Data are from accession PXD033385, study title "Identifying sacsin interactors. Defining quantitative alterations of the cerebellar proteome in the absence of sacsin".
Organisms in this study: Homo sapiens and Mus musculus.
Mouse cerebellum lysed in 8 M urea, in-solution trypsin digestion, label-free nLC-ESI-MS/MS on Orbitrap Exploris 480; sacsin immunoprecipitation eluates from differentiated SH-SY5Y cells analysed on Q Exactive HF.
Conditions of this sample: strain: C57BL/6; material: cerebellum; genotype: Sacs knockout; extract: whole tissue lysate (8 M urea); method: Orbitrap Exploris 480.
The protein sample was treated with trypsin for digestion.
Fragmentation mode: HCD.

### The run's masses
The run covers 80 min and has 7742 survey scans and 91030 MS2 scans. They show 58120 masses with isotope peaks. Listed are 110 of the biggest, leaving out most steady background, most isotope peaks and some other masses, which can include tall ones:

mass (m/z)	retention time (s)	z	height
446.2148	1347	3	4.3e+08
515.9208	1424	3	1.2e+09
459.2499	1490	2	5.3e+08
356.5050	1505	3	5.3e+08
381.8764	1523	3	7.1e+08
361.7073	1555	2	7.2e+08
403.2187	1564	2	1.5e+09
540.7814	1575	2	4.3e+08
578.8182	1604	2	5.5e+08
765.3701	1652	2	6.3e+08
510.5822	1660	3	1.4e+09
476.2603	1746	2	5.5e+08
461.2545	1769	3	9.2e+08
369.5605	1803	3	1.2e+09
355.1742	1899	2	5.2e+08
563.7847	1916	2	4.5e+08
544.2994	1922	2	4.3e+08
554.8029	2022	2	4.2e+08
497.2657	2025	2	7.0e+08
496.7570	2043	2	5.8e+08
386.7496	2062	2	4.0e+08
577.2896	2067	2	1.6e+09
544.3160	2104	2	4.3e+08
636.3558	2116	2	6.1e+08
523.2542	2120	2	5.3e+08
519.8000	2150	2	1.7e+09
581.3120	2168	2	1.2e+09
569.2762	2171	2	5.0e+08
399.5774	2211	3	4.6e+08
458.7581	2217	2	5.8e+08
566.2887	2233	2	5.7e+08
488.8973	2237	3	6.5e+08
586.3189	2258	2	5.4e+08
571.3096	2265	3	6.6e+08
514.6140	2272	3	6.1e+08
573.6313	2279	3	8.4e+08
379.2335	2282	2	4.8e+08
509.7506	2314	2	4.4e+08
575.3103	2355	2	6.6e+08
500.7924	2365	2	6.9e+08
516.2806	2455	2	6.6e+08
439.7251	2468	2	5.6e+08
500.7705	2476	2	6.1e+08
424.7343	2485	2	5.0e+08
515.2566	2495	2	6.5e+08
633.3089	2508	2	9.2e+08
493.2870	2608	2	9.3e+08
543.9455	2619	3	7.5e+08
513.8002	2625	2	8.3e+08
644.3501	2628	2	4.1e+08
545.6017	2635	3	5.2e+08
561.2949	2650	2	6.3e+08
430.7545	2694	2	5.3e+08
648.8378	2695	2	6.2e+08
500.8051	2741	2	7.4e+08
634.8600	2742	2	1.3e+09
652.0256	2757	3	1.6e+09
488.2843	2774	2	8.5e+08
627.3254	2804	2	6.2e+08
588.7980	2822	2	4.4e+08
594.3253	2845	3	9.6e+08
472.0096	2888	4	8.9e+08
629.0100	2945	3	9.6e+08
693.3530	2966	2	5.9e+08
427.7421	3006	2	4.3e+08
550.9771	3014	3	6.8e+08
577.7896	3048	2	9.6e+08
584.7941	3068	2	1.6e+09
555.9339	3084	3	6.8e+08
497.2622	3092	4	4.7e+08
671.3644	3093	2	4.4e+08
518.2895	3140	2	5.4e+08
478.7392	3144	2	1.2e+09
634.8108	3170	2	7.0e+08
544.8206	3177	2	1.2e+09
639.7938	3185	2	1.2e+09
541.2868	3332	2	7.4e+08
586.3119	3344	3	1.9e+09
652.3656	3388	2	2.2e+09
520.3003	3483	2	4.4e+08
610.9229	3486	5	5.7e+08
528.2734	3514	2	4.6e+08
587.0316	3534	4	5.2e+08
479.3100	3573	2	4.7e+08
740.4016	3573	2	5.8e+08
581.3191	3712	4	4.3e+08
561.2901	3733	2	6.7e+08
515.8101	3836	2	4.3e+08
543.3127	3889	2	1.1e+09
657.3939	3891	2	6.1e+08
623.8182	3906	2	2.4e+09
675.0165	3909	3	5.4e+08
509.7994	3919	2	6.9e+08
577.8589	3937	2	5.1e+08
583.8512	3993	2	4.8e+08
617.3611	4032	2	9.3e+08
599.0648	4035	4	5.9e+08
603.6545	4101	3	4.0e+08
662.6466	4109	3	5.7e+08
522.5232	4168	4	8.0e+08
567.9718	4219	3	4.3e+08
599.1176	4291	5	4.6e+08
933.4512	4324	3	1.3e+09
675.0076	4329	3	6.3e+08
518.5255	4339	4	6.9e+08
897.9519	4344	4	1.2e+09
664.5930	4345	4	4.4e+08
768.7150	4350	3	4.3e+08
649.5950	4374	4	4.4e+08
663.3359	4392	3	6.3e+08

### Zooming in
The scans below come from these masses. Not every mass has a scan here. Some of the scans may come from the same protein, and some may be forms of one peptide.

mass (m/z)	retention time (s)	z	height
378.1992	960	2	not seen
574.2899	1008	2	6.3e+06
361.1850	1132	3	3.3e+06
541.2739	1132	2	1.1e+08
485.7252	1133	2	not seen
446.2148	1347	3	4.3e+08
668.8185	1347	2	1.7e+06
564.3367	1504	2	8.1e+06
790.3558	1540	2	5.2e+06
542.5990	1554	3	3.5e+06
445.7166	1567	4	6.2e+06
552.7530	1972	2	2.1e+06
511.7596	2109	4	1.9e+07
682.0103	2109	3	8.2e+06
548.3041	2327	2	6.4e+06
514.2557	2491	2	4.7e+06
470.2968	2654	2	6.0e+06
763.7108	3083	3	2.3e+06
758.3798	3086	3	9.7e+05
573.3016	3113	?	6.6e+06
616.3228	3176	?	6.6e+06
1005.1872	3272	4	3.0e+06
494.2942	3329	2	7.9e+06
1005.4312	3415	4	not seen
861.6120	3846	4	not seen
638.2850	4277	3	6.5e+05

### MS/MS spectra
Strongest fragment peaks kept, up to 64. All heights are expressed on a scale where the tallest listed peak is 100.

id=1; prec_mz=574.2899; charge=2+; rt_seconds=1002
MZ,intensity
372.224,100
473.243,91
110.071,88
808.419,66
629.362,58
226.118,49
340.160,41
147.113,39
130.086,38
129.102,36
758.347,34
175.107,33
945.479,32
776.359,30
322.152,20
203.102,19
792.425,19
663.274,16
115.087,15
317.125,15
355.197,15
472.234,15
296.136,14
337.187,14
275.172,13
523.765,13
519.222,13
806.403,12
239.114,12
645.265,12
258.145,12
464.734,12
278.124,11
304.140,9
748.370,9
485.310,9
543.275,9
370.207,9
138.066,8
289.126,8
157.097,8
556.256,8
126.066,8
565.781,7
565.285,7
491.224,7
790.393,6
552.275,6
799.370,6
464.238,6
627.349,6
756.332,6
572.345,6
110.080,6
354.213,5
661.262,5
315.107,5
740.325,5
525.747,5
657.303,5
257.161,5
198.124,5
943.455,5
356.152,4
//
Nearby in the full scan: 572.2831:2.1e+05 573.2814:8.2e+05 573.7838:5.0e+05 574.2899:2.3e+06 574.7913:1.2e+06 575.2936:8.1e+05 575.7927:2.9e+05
Peak identities: -
Sequence: unknown

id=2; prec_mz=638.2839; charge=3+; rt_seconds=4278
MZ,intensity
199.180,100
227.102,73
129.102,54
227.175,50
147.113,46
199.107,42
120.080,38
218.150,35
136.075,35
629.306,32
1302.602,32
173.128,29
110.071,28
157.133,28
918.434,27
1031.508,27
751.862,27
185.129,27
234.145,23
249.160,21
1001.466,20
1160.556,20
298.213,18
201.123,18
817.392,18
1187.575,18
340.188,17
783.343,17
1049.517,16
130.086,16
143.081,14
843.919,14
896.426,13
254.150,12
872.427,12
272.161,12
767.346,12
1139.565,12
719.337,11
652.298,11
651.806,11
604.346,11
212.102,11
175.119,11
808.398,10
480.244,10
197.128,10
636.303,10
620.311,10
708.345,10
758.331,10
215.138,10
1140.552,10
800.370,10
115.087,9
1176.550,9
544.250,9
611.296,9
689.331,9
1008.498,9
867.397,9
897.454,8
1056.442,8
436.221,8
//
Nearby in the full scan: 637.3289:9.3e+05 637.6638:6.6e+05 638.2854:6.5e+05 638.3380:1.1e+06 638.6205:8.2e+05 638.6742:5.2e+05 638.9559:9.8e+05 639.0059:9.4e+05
Peak identities: 147.113: y(1) +K, 636.303: y(5), 783.343: y(6) +M(ox), 896.426: y(7) +I, 143.081: b(2) +AA, 758.331: b(8), 129.102: y(1)-H2O, 130.086: y(1)-NH3, 719.337: y(6)-CH4SO, 115.087: a(2)
Sequence: AAQTAEDAMQIM(ox)EQMTK (prob. 0.60) / AAQTAEDAMQIMEQM(ox)TK (prob. 0.25)

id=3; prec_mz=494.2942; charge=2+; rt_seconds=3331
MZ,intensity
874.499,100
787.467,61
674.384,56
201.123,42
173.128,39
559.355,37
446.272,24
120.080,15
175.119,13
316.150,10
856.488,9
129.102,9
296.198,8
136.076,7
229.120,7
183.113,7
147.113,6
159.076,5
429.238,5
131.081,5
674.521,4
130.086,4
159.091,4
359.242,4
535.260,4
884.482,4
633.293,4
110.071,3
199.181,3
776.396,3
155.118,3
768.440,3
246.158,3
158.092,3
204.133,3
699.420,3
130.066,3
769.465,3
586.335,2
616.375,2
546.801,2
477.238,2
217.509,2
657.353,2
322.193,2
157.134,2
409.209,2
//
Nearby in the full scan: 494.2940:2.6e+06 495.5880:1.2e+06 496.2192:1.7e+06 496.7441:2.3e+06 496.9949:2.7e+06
Peak identities: 175.119: y(1) +R, 246.158: y(2) +A, 359.242: y(3) +L, 446.272: y(4) +S, 559.355: y(5) +L, 674.384: y(6) +D, 787.467: y(7) +L, 874.499: y(8) +S, 201.123: b(2) +IS, 429.238: b(4) +LD, 158.092: y(1)-NH3, 657.353: y(6)-NH3, 856.488: y(8)-H2O, 183.113: b(2)-H2O, 296.198: b(3)-H2O, 173.128: a(2), 229.120: int(LD), 316.150: int(SLD)
Sequence: ISLDLSLAR (prob. 0.99)

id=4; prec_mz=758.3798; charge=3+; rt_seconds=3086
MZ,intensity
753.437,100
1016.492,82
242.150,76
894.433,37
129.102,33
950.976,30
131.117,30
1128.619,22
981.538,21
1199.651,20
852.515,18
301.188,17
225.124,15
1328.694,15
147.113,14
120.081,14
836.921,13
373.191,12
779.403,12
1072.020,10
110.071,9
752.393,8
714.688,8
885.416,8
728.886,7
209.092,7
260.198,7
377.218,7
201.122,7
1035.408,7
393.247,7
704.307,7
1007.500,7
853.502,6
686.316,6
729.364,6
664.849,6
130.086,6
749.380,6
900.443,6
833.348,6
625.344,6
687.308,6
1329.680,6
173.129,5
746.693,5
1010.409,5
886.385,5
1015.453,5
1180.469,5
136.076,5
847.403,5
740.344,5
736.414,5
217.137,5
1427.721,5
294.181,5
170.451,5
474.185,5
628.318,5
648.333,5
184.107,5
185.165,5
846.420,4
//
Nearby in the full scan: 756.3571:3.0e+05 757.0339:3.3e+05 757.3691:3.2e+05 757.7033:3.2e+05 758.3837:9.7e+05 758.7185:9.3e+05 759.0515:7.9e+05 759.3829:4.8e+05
Peak identities: 147.113: y(1) +K, 301.188: y(3) +PG, 753.437: y(7), 377.218: y(7)^2+, 852.515: y(8) +V, 981.538: y(9) +E, 1128.619: y(10) +F, 1199.651: y(11) +A, 1328.694: y(12) +E, 664.849: y(12)^2+, 728.886: y(13)^2+ +Q, 779.403: y(14)^2+ +T, 836.921: y(15)^2+ +D, 894.433: y(16)^2+ +D, 950.976: y(17)^2+ +L, 1016.492: y(18)^2+ +M, 242.150: b(2) +IQ, 373.191: b(3) +M, 129.102: y(1)-H2O, 130.086: y(1)-NH3, 736.414: y(7)-NH3, 885.416: y(16)-H2O^2+, 1007.500: y(18)-H2O^2+, 1072.020: y(19)-NH3^2+, 225.124: b(2)-NH3, 474.185: int(DTQE), 120.081: immonium F
Sequence: IQMLDDTQEAFEVPQRAPGK (prob. 0.99)

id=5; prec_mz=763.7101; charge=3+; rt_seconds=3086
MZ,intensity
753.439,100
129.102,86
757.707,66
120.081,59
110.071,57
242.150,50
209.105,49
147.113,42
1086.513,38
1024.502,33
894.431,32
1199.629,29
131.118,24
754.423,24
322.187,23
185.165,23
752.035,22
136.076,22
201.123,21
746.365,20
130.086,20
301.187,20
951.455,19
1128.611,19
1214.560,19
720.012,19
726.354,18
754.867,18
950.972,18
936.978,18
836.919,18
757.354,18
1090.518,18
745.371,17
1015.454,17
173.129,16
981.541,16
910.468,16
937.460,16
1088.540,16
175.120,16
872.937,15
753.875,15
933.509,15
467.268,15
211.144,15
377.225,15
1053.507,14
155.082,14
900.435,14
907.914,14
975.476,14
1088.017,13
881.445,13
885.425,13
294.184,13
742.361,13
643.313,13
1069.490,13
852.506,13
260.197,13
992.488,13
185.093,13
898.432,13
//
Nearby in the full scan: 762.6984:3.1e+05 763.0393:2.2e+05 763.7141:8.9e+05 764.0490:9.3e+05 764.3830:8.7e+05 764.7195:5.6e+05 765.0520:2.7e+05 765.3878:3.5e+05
Compared with scan 4, this peptide measures about 15.99 Da heavier. The peaks in common include that scan's y(7), y(7)^2+, y(8), y(9), y(10), y(15)^2+, y(16)^2+ and y(17)^2+. Shifted by that mass, divided by the ion's charge: scan 4's y(18)^2+ to 1024.502.
Peak identities: 147.113: y(1) +K, 301.187: y(3) +PG, 753.439: y(7), 377.225: y(7)^2+, 852.506: y(8) +V, 981.541: y(9) +E, 1128.611: y(10) +F, 836.919: y(15)^2+, 894.431: y(16)^2+ +D, 950.972: y(17)^2+ +L, 1024.502: y(18)^2+ +M(ox), 242.150: b(2) +IQ, 129.102: y(1)-H2O, 130.086: y(1)-NH3, 885.425: y(16)-H2O^2+, 992.488: y(18)-CH4SO^2+, 757.707: parent-H2O^3+, 120.081: immonium F
Sequence: IQM(ox)LDDTQEAFEVPQRAPGK (prob. 0.99)

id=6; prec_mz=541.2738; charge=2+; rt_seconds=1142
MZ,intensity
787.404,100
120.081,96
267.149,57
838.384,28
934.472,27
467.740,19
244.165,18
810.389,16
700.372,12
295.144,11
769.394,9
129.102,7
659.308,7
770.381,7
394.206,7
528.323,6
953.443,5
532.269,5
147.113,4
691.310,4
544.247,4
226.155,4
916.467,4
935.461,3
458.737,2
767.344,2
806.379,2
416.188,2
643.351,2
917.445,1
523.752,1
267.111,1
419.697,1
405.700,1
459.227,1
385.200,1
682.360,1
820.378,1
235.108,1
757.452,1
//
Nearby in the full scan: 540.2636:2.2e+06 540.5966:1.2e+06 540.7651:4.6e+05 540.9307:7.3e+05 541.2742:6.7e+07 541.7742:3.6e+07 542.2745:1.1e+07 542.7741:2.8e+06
Peak identities: 147.113: y(1) +K, 244.165: y(2) +P, 528.323: y(5) +RGA, 643.351: y(6) +D, 700.372: y(7) +G, 787.404: y(8) +S, 394.206: y(8)^2+, 934.472: y(9) +F, 467.740: y(9)^2+, 295.144: b(2) +FF, 767.344: b(7), 838.384: b(8) +A, 419.697: b(8)^2+, 129.102: y(1)-H2O, 226.155: y(2)-H2O, 682.360: y(7)-H2O, 769.394: y(8)-H2O, 770.381: y(8)-NH3, 385.200: y(8)-H2O^2+, 916.467: y(9)-H2O, 917.445: y(9)-NH3, 458.737: y(9)-H2O^2+, 459.227: y(9)-NH3^2+, 820.378: b(8)-H2O, 267.149: a(2), 810.389: a(8), 532.269: parent-H2O^2+, 235.108: int(FS), 416.188: int(SGDR), 120.081: immonium F
Sequence: FFSGDRGAPK (prob. 0.99)

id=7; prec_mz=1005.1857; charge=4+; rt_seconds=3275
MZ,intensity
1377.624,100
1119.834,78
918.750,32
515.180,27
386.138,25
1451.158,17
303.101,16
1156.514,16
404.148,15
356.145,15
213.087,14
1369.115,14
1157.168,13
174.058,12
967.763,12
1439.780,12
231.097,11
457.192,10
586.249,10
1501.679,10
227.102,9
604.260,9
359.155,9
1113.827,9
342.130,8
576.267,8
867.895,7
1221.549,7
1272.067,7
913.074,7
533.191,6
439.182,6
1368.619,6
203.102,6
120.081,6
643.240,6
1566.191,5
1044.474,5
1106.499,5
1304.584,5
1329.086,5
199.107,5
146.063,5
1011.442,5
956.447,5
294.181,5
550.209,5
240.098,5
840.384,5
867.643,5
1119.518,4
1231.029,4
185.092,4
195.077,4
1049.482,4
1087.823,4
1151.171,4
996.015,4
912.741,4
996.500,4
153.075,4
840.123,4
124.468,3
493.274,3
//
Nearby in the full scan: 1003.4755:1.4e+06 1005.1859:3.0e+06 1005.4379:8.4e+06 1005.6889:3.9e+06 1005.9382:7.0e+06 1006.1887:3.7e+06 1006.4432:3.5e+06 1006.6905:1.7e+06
Peak identities: 294.181: y(2) +FK, 493.274: y(4) +QA, 1011.442: y(8), 956.447: y(16)^2+, 1049.482: y(18)^2+ +GE, 1106.499: y(19)^2+ +N, 1221.549: y(21)^2+ +ET, 1272.067: y(22)^2+ +T, 1329.086: y(23)^2+ +N, 1377.624: y(24)^2+ +P, 918.750: y(24)^3+, 1451.158: y(25)^2+ +F, 967.763: y(25)^3+, 1501.679: y(26)^2+ +T, 1566.191: y(27)^2+ +E, 1044.474: y(27)^3+, 1119.834: y(29)^3+ +PE, 174.058: b(1) +(ac)-M, 303.101: b(2) +E, 404.148: b(3) +T, 533.191: b(4) +E, 1368.619: y(24)-H2O^2+, 1369.115: y(24)-NH3^2+, 386.138: b(3)-H2O, 515.180: b(4)-H2O, 643.240: b(5)-H2O, 146.063: a(1), 199.107: int(PE-CO), 203.102: int(ET-CO), 213.087: int(ET-H2O), 227.102: int(PE), 231.097: int(ET), 356.145: int(PEE), 359.155: int(TEQ), 457.192: int(PEET), 604.260: int(PEETF), 120.081: immonium F
Sequence: (ac)-METEQPEETFPNTETNGEFGKRPAEDMEEEQAFK (prob. 0.99)

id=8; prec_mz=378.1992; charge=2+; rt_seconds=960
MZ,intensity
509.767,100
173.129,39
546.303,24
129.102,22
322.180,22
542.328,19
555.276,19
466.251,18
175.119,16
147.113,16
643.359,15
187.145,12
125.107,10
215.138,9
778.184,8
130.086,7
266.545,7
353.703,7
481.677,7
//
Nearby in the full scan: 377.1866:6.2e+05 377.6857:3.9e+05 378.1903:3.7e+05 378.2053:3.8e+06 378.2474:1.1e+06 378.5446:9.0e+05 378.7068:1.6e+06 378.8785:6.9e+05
Peak identities: -
Sequence: unidentified

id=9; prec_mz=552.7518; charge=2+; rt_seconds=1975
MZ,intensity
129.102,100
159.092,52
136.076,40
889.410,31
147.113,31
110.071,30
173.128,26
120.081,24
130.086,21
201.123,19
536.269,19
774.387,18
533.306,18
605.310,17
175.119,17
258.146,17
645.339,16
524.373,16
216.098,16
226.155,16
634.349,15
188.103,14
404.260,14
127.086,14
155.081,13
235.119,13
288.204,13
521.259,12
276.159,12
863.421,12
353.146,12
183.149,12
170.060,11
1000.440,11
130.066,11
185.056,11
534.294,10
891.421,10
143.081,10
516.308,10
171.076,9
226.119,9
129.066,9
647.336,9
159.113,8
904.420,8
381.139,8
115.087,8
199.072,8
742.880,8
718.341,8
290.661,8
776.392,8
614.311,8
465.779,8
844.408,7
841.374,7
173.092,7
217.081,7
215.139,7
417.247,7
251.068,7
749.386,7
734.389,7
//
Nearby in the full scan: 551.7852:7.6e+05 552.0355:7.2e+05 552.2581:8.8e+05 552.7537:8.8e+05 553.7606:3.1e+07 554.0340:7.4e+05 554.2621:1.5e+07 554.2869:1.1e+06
Peak identities: 175.119: y(1) +R, 288.204: y(2) +L, 417.247: y(3) +E, 774.387: y(6) +E(-h2o)M(ox)V, 889.410: y(7) +D, 216.098: b(2) +NT, 645.339: y(5)-H2O, 199.072: b(2)-NH3, 188.103: a(2)
Sequence: NTDE(-h2o)M(ox)VELR (prob. 0.50) / NTDEM(ox)VE(-h2o)LR (prob. 0.25)

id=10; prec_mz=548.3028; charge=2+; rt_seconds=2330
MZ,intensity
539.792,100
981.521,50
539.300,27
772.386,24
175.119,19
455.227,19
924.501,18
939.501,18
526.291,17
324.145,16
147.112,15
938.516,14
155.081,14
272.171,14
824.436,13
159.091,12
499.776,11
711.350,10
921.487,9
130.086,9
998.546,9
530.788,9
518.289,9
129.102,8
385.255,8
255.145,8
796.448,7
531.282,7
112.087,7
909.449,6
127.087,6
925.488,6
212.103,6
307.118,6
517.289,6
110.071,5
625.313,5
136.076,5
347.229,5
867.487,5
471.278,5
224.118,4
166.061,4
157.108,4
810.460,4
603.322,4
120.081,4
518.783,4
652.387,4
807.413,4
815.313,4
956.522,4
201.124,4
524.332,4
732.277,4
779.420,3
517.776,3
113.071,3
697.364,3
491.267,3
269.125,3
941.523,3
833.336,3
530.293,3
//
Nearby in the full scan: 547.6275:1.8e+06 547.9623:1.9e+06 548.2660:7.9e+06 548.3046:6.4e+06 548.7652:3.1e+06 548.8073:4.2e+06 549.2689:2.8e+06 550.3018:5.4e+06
Peak identities: 175.119: y(1) +R, 272.171: y(2) +P, 385.255: y(3) +L, 939.501: y(11), 711.350: b(9), 824.436: b(10) +L, 921.487: b(11) +P, 157.108: y(1)-H2O, 255.145: y(2)-NH3, 807.413: b(10)-NH3, 539.300: parent-H2O^2+, 539.792: parent-NH3^2+, 212.103: int(GPG), 112.087: immonium R-NH3
Sequence: RGAGAGPGSLPR (prob. 0.90)

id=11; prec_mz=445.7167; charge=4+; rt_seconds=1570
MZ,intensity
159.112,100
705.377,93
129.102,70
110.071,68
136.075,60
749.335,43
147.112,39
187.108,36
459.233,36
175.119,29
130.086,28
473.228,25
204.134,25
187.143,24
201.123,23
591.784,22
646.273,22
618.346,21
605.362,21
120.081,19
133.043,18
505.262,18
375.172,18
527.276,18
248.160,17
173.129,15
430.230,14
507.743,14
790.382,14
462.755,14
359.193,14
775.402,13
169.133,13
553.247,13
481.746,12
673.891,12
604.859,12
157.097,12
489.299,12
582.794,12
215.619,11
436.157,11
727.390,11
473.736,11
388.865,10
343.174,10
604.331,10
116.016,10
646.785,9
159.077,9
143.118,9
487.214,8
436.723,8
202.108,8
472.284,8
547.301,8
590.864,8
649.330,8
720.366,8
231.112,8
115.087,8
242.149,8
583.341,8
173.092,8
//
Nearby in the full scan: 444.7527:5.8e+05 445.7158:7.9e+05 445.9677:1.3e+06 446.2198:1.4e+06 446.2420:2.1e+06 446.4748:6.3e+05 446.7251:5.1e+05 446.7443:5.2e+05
Peak identities: 147.112: y(1) +K, 248.160: y(2) +T, 489.299: y(4) +LQ, 604.331: y(5) +D, 749.335: b(5), 375.172: b(5)^2+, 473.228: b(7)^2+ +PV, 553.247: b(8)^2+ +C(cam), 646.273: b(10)^2+ +AD, 129.102: y(1)-H2O, 130.086: y(1)-NH3, 359.193: y(3)-NH3, 507.743: y(9)-NH3^2+, 110.071: immonium H, 133.043: immonium C(cam), 136.075: immonium Y
Sequence: RYEYHPVC(cam)ADLQTK (prob. 0.99)

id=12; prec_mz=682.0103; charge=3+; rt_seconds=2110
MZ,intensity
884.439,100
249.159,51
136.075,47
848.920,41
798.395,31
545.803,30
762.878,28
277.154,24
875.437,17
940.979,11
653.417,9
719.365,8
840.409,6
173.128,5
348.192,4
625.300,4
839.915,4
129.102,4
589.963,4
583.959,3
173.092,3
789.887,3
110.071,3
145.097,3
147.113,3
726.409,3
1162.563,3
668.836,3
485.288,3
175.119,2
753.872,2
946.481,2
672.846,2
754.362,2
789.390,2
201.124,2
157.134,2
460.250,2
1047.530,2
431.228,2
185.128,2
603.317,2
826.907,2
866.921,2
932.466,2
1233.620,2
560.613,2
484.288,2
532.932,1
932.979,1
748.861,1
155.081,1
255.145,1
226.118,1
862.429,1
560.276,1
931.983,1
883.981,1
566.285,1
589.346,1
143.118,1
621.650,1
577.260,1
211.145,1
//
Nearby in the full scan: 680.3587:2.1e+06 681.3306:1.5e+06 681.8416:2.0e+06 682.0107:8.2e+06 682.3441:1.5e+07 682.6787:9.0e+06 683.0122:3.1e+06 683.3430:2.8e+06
Peak identities: 175.119: y(1) +R, 589.346: y(5), 726.409: y(6) +H, 545.803: y(9)^2+ +HAR, 603.317: y(10)^2+ +D, 668.836: y(11)^2+ +M, 719.365: y(12)^2+ +T, 762.878: y(13)^2+ +S, 798.395: y(14)^2+ +A, 848.920: y(15)^2+ +T, 566.285: y(15)^3+, 884.439: y(16)^2+ +A, 589.963: y(16)^3+, 940.979: y(17)^2+ +L, 277.154: b(2) +YL, 348.192: b(3) +A, 255.145: y(2)-NH3, 753.872: y(13)-H2O^2+, 754.362: y(13)-NH3^2+, 789.390: y(14)-H2O^2+, 789.887: y(14)-NH3^2+, 839.915: y(15)-H2O^2+, 840.409: y(15)-NH3^2+, 875.437: y(16)-H2O^2+, 931.983: y(17)-H2O^2+, 932.466: y(17)-NH3^2+, 431.228: b(4)-H2O, 249.159: a(2), 145.097: int(AT-CO), 155.081: int(AT-H2O), 157.134: int(LA-CO), 173.092: int(AT), 185.128: int(LA), 211.145: int(LP), 110.071: immonium H, 136.075: immonium Y
Sequence: YLATASTMDHARHGFLPR (prob. 0.99)

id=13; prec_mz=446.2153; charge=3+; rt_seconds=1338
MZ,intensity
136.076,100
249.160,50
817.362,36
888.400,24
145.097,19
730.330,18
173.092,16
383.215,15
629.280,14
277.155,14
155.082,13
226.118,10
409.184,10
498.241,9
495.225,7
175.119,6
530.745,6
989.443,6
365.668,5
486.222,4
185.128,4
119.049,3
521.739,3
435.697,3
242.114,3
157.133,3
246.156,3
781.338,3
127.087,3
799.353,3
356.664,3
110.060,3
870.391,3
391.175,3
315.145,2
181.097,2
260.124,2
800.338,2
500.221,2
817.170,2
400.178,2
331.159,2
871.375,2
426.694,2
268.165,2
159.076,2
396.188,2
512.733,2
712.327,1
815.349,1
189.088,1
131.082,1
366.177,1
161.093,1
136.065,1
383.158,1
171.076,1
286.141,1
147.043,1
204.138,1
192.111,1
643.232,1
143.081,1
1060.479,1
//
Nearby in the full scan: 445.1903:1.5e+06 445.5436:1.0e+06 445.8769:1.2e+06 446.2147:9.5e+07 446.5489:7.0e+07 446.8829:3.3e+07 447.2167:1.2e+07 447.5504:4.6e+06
Relative to scan 12, the neutral mass is about 707.38 Da lighter. Shared peaks include that scan's b(2) and y(1). Shifted by that mass, divided by the ion's charge: that scan's y(9)^2+ to 192.111 (y(3)^2+ here), y(11)^2+ to 315.145 (y(5)^2+ here), y(12)^2+ to 365.668 (y(6)^2+ here), y(13)^2+ to 409.184 (y(7)^2+ here), y(15)^2+ to 495.225 (y(9)^2+ here).
Peak identities: 175.119: y(1) +R, 246.156: y(2) +A, 383.215: y(3) +H, 192.111: y(3)^2+, 498.241: y(4) +D, 629.280: y(5) +M, 315.145: y(5)^2+, 730.330: y(6) +T, 365.668: y(6)^2+, 817.362: y(7) +S, 409.184: y(7)^2+, 888.400: y(8) +A, 989.443: y(9) +T, 495.225: y(9)^2+, 1060.479: y(10) +A, 530.745: y(10)^2+, 277.155: b(2) +YL, 712.327: y(6)-H2O, 356.664: y(6)-H2O^2+, 799.353: y(7)-H2O, 800.338: y(7)-NH3, 400.178: y(7)-H2O^2+, 870.391: y(8)-H2O, 871.375: y(8)-NH3, 435.697: y(8)-H2O^2+, 486.222: y(9)-H2O^2+, 521.739: y(10)-H2O^2+, 249.160: a(2), 131.082: int(AS-CO), 145.097: int(AT-CO), 155.082: int(AT-H2O), 157.133: int(LA-CO), 159.076: int(AS), 161.093: int(ST-CO), 171.076: int(ST-H2O), 173.092: int(AT), 185.128: int(LA), 189.088: int(ST), 242.114: int(TAS-H2O), 260.124: int(TAS), 331.159: int(ATAS), 136.076: immonium Y
Sequence: YLATASTMDHAR (prob. 0.99)

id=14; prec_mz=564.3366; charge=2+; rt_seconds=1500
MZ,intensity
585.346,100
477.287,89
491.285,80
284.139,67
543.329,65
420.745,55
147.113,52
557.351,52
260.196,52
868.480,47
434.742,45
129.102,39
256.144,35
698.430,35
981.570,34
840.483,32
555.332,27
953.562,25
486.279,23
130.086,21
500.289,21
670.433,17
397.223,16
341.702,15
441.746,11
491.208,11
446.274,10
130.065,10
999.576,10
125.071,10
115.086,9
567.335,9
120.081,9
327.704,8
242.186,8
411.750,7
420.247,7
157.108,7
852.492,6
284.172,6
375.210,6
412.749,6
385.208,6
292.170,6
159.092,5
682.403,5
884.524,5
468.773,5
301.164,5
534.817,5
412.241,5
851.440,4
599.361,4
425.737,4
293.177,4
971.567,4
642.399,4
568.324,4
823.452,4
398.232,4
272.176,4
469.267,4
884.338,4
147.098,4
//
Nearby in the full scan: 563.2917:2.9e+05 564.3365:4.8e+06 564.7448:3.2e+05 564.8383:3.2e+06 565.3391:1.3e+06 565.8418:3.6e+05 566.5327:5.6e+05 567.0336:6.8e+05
Peak identities: 147.113: y(1) +K, 260.196: y(2) +L, 446.274: y(3) +W, 543.329: y(4) +P, 642.399: y(5) +V, 971.567: y(9), 301.164: b(3) +RGS, 486.279: b(5) +GK, 585.346: b(6) +V, 293.177: b(6)^2+, 682.403: b(7) +P, 341.702: b(7)^2+, 868.480: b(8) +W, 434.742: b(8)^2+, 981.570: b(9) +L, 491.285: b(9)^2+, 129.102: y(1)-H2O, 130.086: y(1)-NH3, 242.186: y(2)-H2O, 953.562: y(9)-H2O, 477.287: y(9)-H2O^2+, 284.139: b(3)-NH3, 567.335: b(6)-H2O, 568.324: b(6)-NH3, 284.172: b(6)-H2O^2+, 425.737: b(8)-H2O^2+, 557.351: a(6), 840.483: a(8), 555.332: parent-H2O^2+, 397.223: int(PWL), 159.092: immonium W
Sequence: RGSGKVPWLK (prob. 0.99)

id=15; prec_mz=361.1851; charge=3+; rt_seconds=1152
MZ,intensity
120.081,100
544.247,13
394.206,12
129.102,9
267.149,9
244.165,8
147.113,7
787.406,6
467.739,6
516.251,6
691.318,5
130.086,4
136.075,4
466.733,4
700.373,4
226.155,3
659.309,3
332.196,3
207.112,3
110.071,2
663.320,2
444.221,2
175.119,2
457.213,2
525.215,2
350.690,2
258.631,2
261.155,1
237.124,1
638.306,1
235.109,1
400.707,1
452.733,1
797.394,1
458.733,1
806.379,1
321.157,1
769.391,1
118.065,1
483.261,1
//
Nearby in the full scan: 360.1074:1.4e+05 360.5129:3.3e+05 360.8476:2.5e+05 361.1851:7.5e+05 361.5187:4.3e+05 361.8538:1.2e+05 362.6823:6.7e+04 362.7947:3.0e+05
Same neutral mass as scan 6, in a different charge state and at about the same time. The peaks in common include scan 6's y(1), y(2), y(7), y(8), y(8)^2+ and y(9)^2+.
Peak identities: 147.113: y(1) +K, 244.165: y(2) +P, 700.373: y(7), 350.690: y(7)^2+, 787.406: y(8) +S, 394.206: y(8)^2+, 467.739: y(9)^2+ +F, 129.102: y(1)-H2O, 130.086: y(1)-NH3, 226.155: y(2)-H2O, 769.391: y(8)-H2O, 458.733: y(9)-H2O^2+, 267.149: a(2), 207.112: int(FS-CO), 235.109: int(FS), 120.081: immonium F
Sequence: FFSGDRGAPK (prob. 0.99)

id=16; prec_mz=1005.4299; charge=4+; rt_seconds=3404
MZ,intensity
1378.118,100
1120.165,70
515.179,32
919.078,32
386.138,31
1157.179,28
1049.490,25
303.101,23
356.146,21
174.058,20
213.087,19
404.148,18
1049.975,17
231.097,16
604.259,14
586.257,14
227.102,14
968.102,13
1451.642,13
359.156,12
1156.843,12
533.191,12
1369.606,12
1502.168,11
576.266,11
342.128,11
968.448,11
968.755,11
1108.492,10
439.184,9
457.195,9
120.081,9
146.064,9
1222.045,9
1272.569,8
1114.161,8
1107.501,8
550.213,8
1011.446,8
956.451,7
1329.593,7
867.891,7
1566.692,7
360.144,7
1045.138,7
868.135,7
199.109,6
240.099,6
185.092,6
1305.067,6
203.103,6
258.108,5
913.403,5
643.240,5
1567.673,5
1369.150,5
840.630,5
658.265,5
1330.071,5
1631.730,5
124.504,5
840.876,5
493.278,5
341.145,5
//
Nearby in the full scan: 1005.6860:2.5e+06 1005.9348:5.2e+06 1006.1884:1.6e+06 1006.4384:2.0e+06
Peak identities: 493.278: y(4), 1011.446: y(8), 1049.975: y(18)^2+, 1222.045: y(21)^2+ +ETN, 1272.569: y(22)^2+ +T, 1329.593: y(23)^2+ +N, 1378.118: y(24)^2+ +P, 919.078: y(24)^3+, 1451.642: y(25)^2+ +F, 968.102: y(25)^3+, 1502.168: y(26)^2+ +T, 1566.692: y(27)^2+ +E, 1120.165: y(29)^3+ +PE, 174.058: b(1) +(ac)-M, 303.101: b(2) +E, 404.148: b(3) +T, 533.191: b(4) +E, 1108.492: y(9)-H2O, 1369.606: y(24)-NH3^2+, 386.138: b(3)-H2O, 515.179: b(4)-H2O, 643.240: b(5)-H2O, 146.064: a(1), 360.144: int(ETE), 457.195: int(PEET), 120.081: immonium F
Sequence: (ac)-METEQPEETFPNTETNGEFGERPAEDMEEEQAFK (prob. 0.90)

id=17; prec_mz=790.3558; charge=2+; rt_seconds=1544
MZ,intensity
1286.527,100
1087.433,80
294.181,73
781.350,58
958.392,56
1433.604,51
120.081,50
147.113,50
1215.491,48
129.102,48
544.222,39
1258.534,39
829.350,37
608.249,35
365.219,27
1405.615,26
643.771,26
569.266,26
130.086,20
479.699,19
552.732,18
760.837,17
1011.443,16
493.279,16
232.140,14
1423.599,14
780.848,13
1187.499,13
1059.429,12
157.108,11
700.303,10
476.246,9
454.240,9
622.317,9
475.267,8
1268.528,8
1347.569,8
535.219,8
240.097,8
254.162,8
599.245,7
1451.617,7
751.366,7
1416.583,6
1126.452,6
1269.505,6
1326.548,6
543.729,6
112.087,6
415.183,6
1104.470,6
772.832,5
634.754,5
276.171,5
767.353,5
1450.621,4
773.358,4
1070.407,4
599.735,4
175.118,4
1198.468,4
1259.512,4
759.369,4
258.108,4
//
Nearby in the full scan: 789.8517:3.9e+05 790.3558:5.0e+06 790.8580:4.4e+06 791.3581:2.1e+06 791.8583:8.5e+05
Relative to scan 7, the neutral mass is about 2438.02 Da lighter. Shared peaks include scan 7's y(2), y(4) and y(8).
Peak identities: 147.113: y(1) +K, 294.181: y(2) +F, 365.219: y(3) +A, 493.279: y(4) +Q, 622.317: y(5) +E, 751.366: y(6) +E, 1011.443: y(8) +ME, 1326.548: y(11) +AED, 1423.599: y(12) +P, 254.162: b(2) +RP, 454.240: b(4) +AE, 569.266: b(5) +D, 700.303: b(6) +M, 829.350: b(7) +E, 415.183: b(7)^2+, 958.392: b(8) +E, 479.699: b(8)^2+, 1087.433: b(9) +E, 544.222: b(9)^2+, 1215.491: b(10) +Q, 608.249: b(10)^2+, 1286.527: b(11) +A, 643.771: b(11)^2+, 1433.604: b(12) +F, 129.102: y(1)-H2O, 130.086: y(1)-NH3, 276.171: y(2)-H2O, 475.267: y(4)-H2O, 476.246: y(4)-NH3, 1070.407: b(9)-NH3, 535.219: b(9)-H2O^2+, 1198.468: b(10)-NH3, 599.245: b(10)-H2O^2+, 599.735: b(10)-NH3^2+, 1268.528: b(11)-H2O, 1269.505: b(11)-NH3, 1416.583: b(12)-NH3, 1187.499: a(10), 1258.534: a(11), 781.350: parent-H2O^2+, 240.097: int(EQ-H2O), 258.108: int(EQ), 112.087: immonium R-NH3, 120.081: immonium F
Sequence: RPAEDMEEEQAFK (prob. 0.99)

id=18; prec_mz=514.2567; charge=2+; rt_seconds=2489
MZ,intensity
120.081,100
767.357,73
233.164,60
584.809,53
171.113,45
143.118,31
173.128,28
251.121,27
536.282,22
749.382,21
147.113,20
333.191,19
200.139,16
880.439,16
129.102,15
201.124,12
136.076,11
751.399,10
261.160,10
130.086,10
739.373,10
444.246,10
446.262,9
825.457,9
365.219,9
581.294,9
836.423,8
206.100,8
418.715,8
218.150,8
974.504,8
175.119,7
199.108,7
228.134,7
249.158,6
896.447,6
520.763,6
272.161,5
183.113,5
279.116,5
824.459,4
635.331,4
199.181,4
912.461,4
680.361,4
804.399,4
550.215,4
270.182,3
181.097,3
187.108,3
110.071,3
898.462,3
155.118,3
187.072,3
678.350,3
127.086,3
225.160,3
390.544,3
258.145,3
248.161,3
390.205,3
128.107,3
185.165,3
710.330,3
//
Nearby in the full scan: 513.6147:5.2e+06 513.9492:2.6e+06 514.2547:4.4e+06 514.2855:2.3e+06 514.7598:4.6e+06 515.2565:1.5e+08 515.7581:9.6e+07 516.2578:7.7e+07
Peak identities: 147.113: y(1) +K, 218.150: y(2) +A, 365.219: y(3) +F, 581.294: y(5) +TD, 710.330: y(6) +E, 767.357: y(7) +G, 880.439: y(8) +L, 261.160: b(2) +FL, 129.102: y(1)-H2O, 130.086: y(1)-NH3, 200.139: y(2)-H2O, 201.124: y(2)-NH3, 233.164: a(2), 120.081: immonium F
Sequence: FLGETDFAK (prob. 0.99)
Likely also present: MFASFPTTK (2+, m/z 515.26): 248.161: y(2), 279.116: b(2), 446.262: y(4), 680.361: y(6), 751.399: y(7), 898.462: y(8)

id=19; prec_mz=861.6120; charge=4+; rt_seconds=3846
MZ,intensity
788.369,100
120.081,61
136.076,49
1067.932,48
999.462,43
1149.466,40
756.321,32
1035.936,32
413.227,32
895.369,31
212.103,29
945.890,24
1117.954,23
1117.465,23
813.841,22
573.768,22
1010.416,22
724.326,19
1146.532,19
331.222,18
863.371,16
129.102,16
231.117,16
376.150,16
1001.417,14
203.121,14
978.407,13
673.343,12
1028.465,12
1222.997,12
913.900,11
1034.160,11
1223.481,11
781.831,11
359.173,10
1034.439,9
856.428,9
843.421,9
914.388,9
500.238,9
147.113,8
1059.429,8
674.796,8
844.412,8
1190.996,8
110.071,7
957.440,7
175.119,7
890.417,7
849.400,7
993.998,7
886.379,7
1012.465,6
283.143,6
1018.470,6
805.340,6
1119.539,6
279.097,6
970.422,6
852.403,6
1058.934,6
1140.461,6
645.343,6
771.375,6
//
Peak identities: 175.119: y(1) +R, 331.222: y(2) +R, 674.796: y(11)^2+, 756.321: y(12)^2+ +Y, 813.841: y(13)^2+ +D, 895.369: y(14)^2+ +Y, 945.890: y(15)^2+ +T, 1010.416: y(16)^2+ +E, 1067.932: y(17)^2+ +D, 1149.466: y(18)^2+ +Y, 1222.997: y(19)^2+ +F, 413.227: b(4), 673.343: b(6) +PY, 788.369: b(7) +D, 999.462: b(9) +PN, 500.238: b(9)^2+, 1146.532: b(10) +F, 573.768: b(10)^2+, 724.326: y(12)-CH4SO^2+, 863.371: y(14)-CH4SO^2+, 886.379: y(14)-H2O^2+, 913.900: y(15)-CH4SO^2+, 1001.417: y(16)-H2O^2+, 1035.936: y(17)-CH4SO^2+, 1058.934: y(17)-H2O^2+, 1059.429: y(17)-NH3^2+, 1117.465: y(18)-CH4SO^2+, 1140.461: y(18)-H2O^2+, 1190.996: y(19)-CH4SO^2+, 212.103: int(PN), 279.097: int(YD), 359.173: int(PNF), 376.150: int(PYD), 120.081: immonium F, 136.076: immonium Y
Sequence: GRAQPYDPNFYDETYDYGGFTM(ox)MFDDRR (prob. 0.50) / GRAQPYDPNFYDETYDYGGFTMM(ox)FDDRR (prob. 0.50)

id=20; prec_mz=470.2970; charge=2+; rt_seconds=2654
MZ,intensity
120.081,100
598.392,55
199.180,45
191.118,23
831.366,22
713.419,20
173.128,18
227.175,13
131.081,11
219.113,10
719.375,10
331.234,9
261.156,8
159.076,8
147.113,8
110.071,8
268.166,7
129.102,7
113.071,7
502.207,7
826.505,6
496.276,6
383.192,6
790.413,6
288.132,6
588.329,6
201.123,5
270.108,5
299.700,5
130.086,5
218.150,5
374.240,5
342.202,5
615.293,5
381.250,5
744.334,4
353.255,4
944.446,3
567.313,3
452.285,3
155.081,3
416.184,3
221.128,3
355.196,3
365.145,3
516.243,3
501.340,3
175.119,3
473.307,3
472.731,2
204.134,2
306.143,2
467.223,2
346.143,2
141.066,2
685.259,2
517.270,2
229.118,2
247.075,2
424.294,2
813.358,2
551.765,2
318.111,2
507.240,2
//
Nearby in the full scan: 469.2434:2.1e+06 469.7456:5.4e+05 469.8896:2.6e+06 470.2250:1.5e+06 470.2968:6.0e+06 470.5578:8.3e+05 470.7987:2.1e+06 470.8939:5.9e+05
Peak identities: 147.113: y(1) +K, 218.150: y(2) +A, 331.234: y(3) +I, 501.340: y(5) +GI, 598.392: y(6) +P, 299.700: y(6)^2+, 713.419: y(7) +D, 826.505: y(8) +L, 227.175: b(2) +LL, 342.202: b(3) +D, 496.276: b(5) +PG, 129.102: y(1)-H2O, 130.086: y(1)-NH3, 201.123: y(2)-NH3, 199.180: a(2), 268.166: int(PGI), 270.108: int(DPG), 381.250: int(PGII), 383.192: int(LDPG), 452.285: int(PGIIA)
Sequence: LLDPGIIAK (prob. 0.99)
Likely also present: FAMDVIGGK (2+, m/z 469.24): 204.134: y(2), 219.113: b(2), 261.156: y(3), 374.240: y(4), 473.307: y(5), 719.375: y(7), 790.413: y(8)

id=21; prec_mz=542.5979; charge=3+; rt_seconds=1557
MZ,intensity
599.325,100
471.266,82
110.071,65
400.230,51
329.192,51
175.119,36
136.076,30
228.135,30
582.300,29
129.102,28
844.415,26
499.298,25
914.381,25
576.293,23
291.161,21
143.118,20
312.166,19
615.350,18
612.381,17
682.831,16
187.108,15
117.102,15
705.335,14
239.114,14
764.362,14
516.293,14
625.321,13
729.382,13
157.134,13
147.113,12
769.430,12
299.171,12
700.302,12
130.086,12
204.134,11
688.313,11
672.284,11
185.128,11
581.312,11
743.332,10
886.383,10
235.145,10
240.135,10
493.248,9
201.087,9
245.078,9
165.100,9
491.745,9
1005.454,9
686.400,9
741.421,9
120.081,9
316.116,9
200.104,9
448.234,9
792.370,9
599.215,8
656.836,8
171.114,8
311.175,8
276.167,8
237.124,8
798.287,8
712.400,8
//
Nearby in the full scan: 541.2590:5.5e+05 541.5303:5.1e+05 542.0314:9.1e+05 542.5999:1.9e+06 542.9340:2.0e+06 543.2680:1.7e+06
Peak identities: 175.119: y(1) +R, 329.192: y(3) +PG, 165.100: y(3)^2+, 400.230: y(4) +A, 471.266: y(5) +A, 599.325: y(6) +Q, 769.430: y(8) +GL, 228.135: b(2) +VQ, 299.171: b(3) +A, 672.284: b(6) +EDE, 914.381: b(9) +ANG, 312.166: y(3)-NH3, 582.300: y(6)-NH3, 143.118: int(GL-CO), 171.114: int(GL), 200.104: int(QA), 201.087: int(AE), 240.135: int(AAP), 245.078: int(ED), 316.116: int(AED)
Sequence: VQAEDEANGLQAAPGR (prob. 0.99)

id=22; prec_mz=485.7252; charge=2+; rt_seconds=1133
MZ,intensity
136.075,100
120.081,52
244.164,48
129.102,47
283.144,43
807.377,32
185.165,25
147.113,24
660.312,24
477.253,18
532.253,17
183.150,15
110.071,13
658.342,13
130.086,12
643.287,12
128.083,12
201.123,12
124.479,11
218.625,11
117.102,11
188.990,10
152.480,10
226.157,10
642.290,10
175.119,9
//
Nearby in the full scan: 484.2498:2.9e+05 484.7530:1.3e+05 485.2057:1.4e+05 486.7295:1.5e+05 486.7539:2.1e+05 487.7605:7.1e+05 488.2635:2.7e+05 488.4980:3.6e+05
Peak identities: 147.113: y(1) +K, 244.164: y(2) +P, 532.253: y(4) +C(cam)Q, 660.312: y(5) +Q, 807.377: y(6) +F, 129.102: y(1)-H2O, 130.086: y(1)-NH3, 643.287: y(5)-NH3, 283.144: a(2), 120.081: immonium F, 136.075: immonium Y
Sequence: YFQC(cam)QPK (prob. 0.95)

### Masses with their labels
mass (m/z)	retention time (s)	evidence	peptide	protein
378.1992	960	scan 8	unlabelled	-
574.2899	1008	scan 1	unlabelled	-
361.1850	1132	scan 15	FFSGDRGAPK	Mbp (or a close relative)
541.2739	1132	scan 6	FFSGDRGAPK	Mbp (or a close relative)
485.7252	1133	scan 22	YFQC(cam)QPK	Clip1
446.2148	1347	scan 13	YLATASTMDHAR	Mbp (or a close relative)
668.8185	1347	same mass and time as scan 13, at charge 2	YLATASTMDHAR	Mbp (or a close relative)
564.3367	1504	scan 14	RGSGKVPWLK	Mbp (or a close relative)
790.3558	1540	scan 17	RPAEDMEEEQAFK	Hnrnpk
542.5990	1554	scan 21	VQAEDEANGLQAAPGR	Clip1
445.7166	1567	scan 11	RYEYHPVC(cam)ADLQTK	Chchd3
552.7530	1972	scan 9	NTDE(-h2o)M(ox)VELR (uncertain)	Hnrnpk, if the peptide is right
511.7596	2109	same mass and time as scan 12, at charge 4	YLATASTMDHARHGFLPR	Mbp (or a close relative)
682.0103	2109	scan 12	YLATASTMDHARHGFLPR	Mbp (or a close relative)
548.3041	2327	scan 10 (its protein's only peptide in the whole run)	RGAGAGPGSLPR	Nphp3 (rests on one peptide)
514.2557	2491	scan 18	FLGETDFAK	Clip1
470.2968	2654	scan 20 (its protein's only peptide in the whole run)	LLDPGIIAK	Nudt16 (rests on one peptide)
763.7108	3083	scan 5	IQM(ox)LDDTQEAFEVPQRAPGK	Farp1
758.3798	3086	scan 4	IQMLDDTQEAFEVPQRAPGK	Farp1
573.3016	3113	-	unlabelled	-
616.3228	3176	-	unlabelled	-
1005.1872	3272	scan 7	(ac)-METEQPEETFPNTETNGEFGKRPAEDMEEEQAFK	Hnrnpk
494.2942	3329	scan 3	ISLDLSLAR	Hars2
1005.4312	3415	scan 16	(ac)-METEQPEETFPNTETNGEFGERPAEDMEEEQAFK	a variant or close relative of Hnrnpk
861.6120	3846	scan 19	GRAQPYDPNFYDETYDYGGFTM(ox)MFDDRR (site uncertain)	Hnrnpk
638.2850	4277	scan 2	AAQTAEDAMQIM(ox)EQMTK (site uncertain)	Clip1

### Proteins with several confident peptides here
- Scans 2, 18, 21 and 22: 4 peptides of CAP-Gly domain-containing linker protein 1 (Clip1, Q922J3). These scans cover residues 128-143, 229-237, 261-267 and 1037-1053 of its 1391 residues.
- Scans 6, 12, 13, 14 and 15: 4 peptides of Isoform 4 of Myelin basic protein (Mbp, P04370-4). These scans cover residues 13-30 and 43-62 of its 195 residues. Each could also come from a close relative.
- Scans 7, 16, 17 and 19: 4 peptides of Heterogeneous nuclear ribonucleoprotein K (Hnrnpk, P61979) or of its close relatives. Scan 9 may belong here too.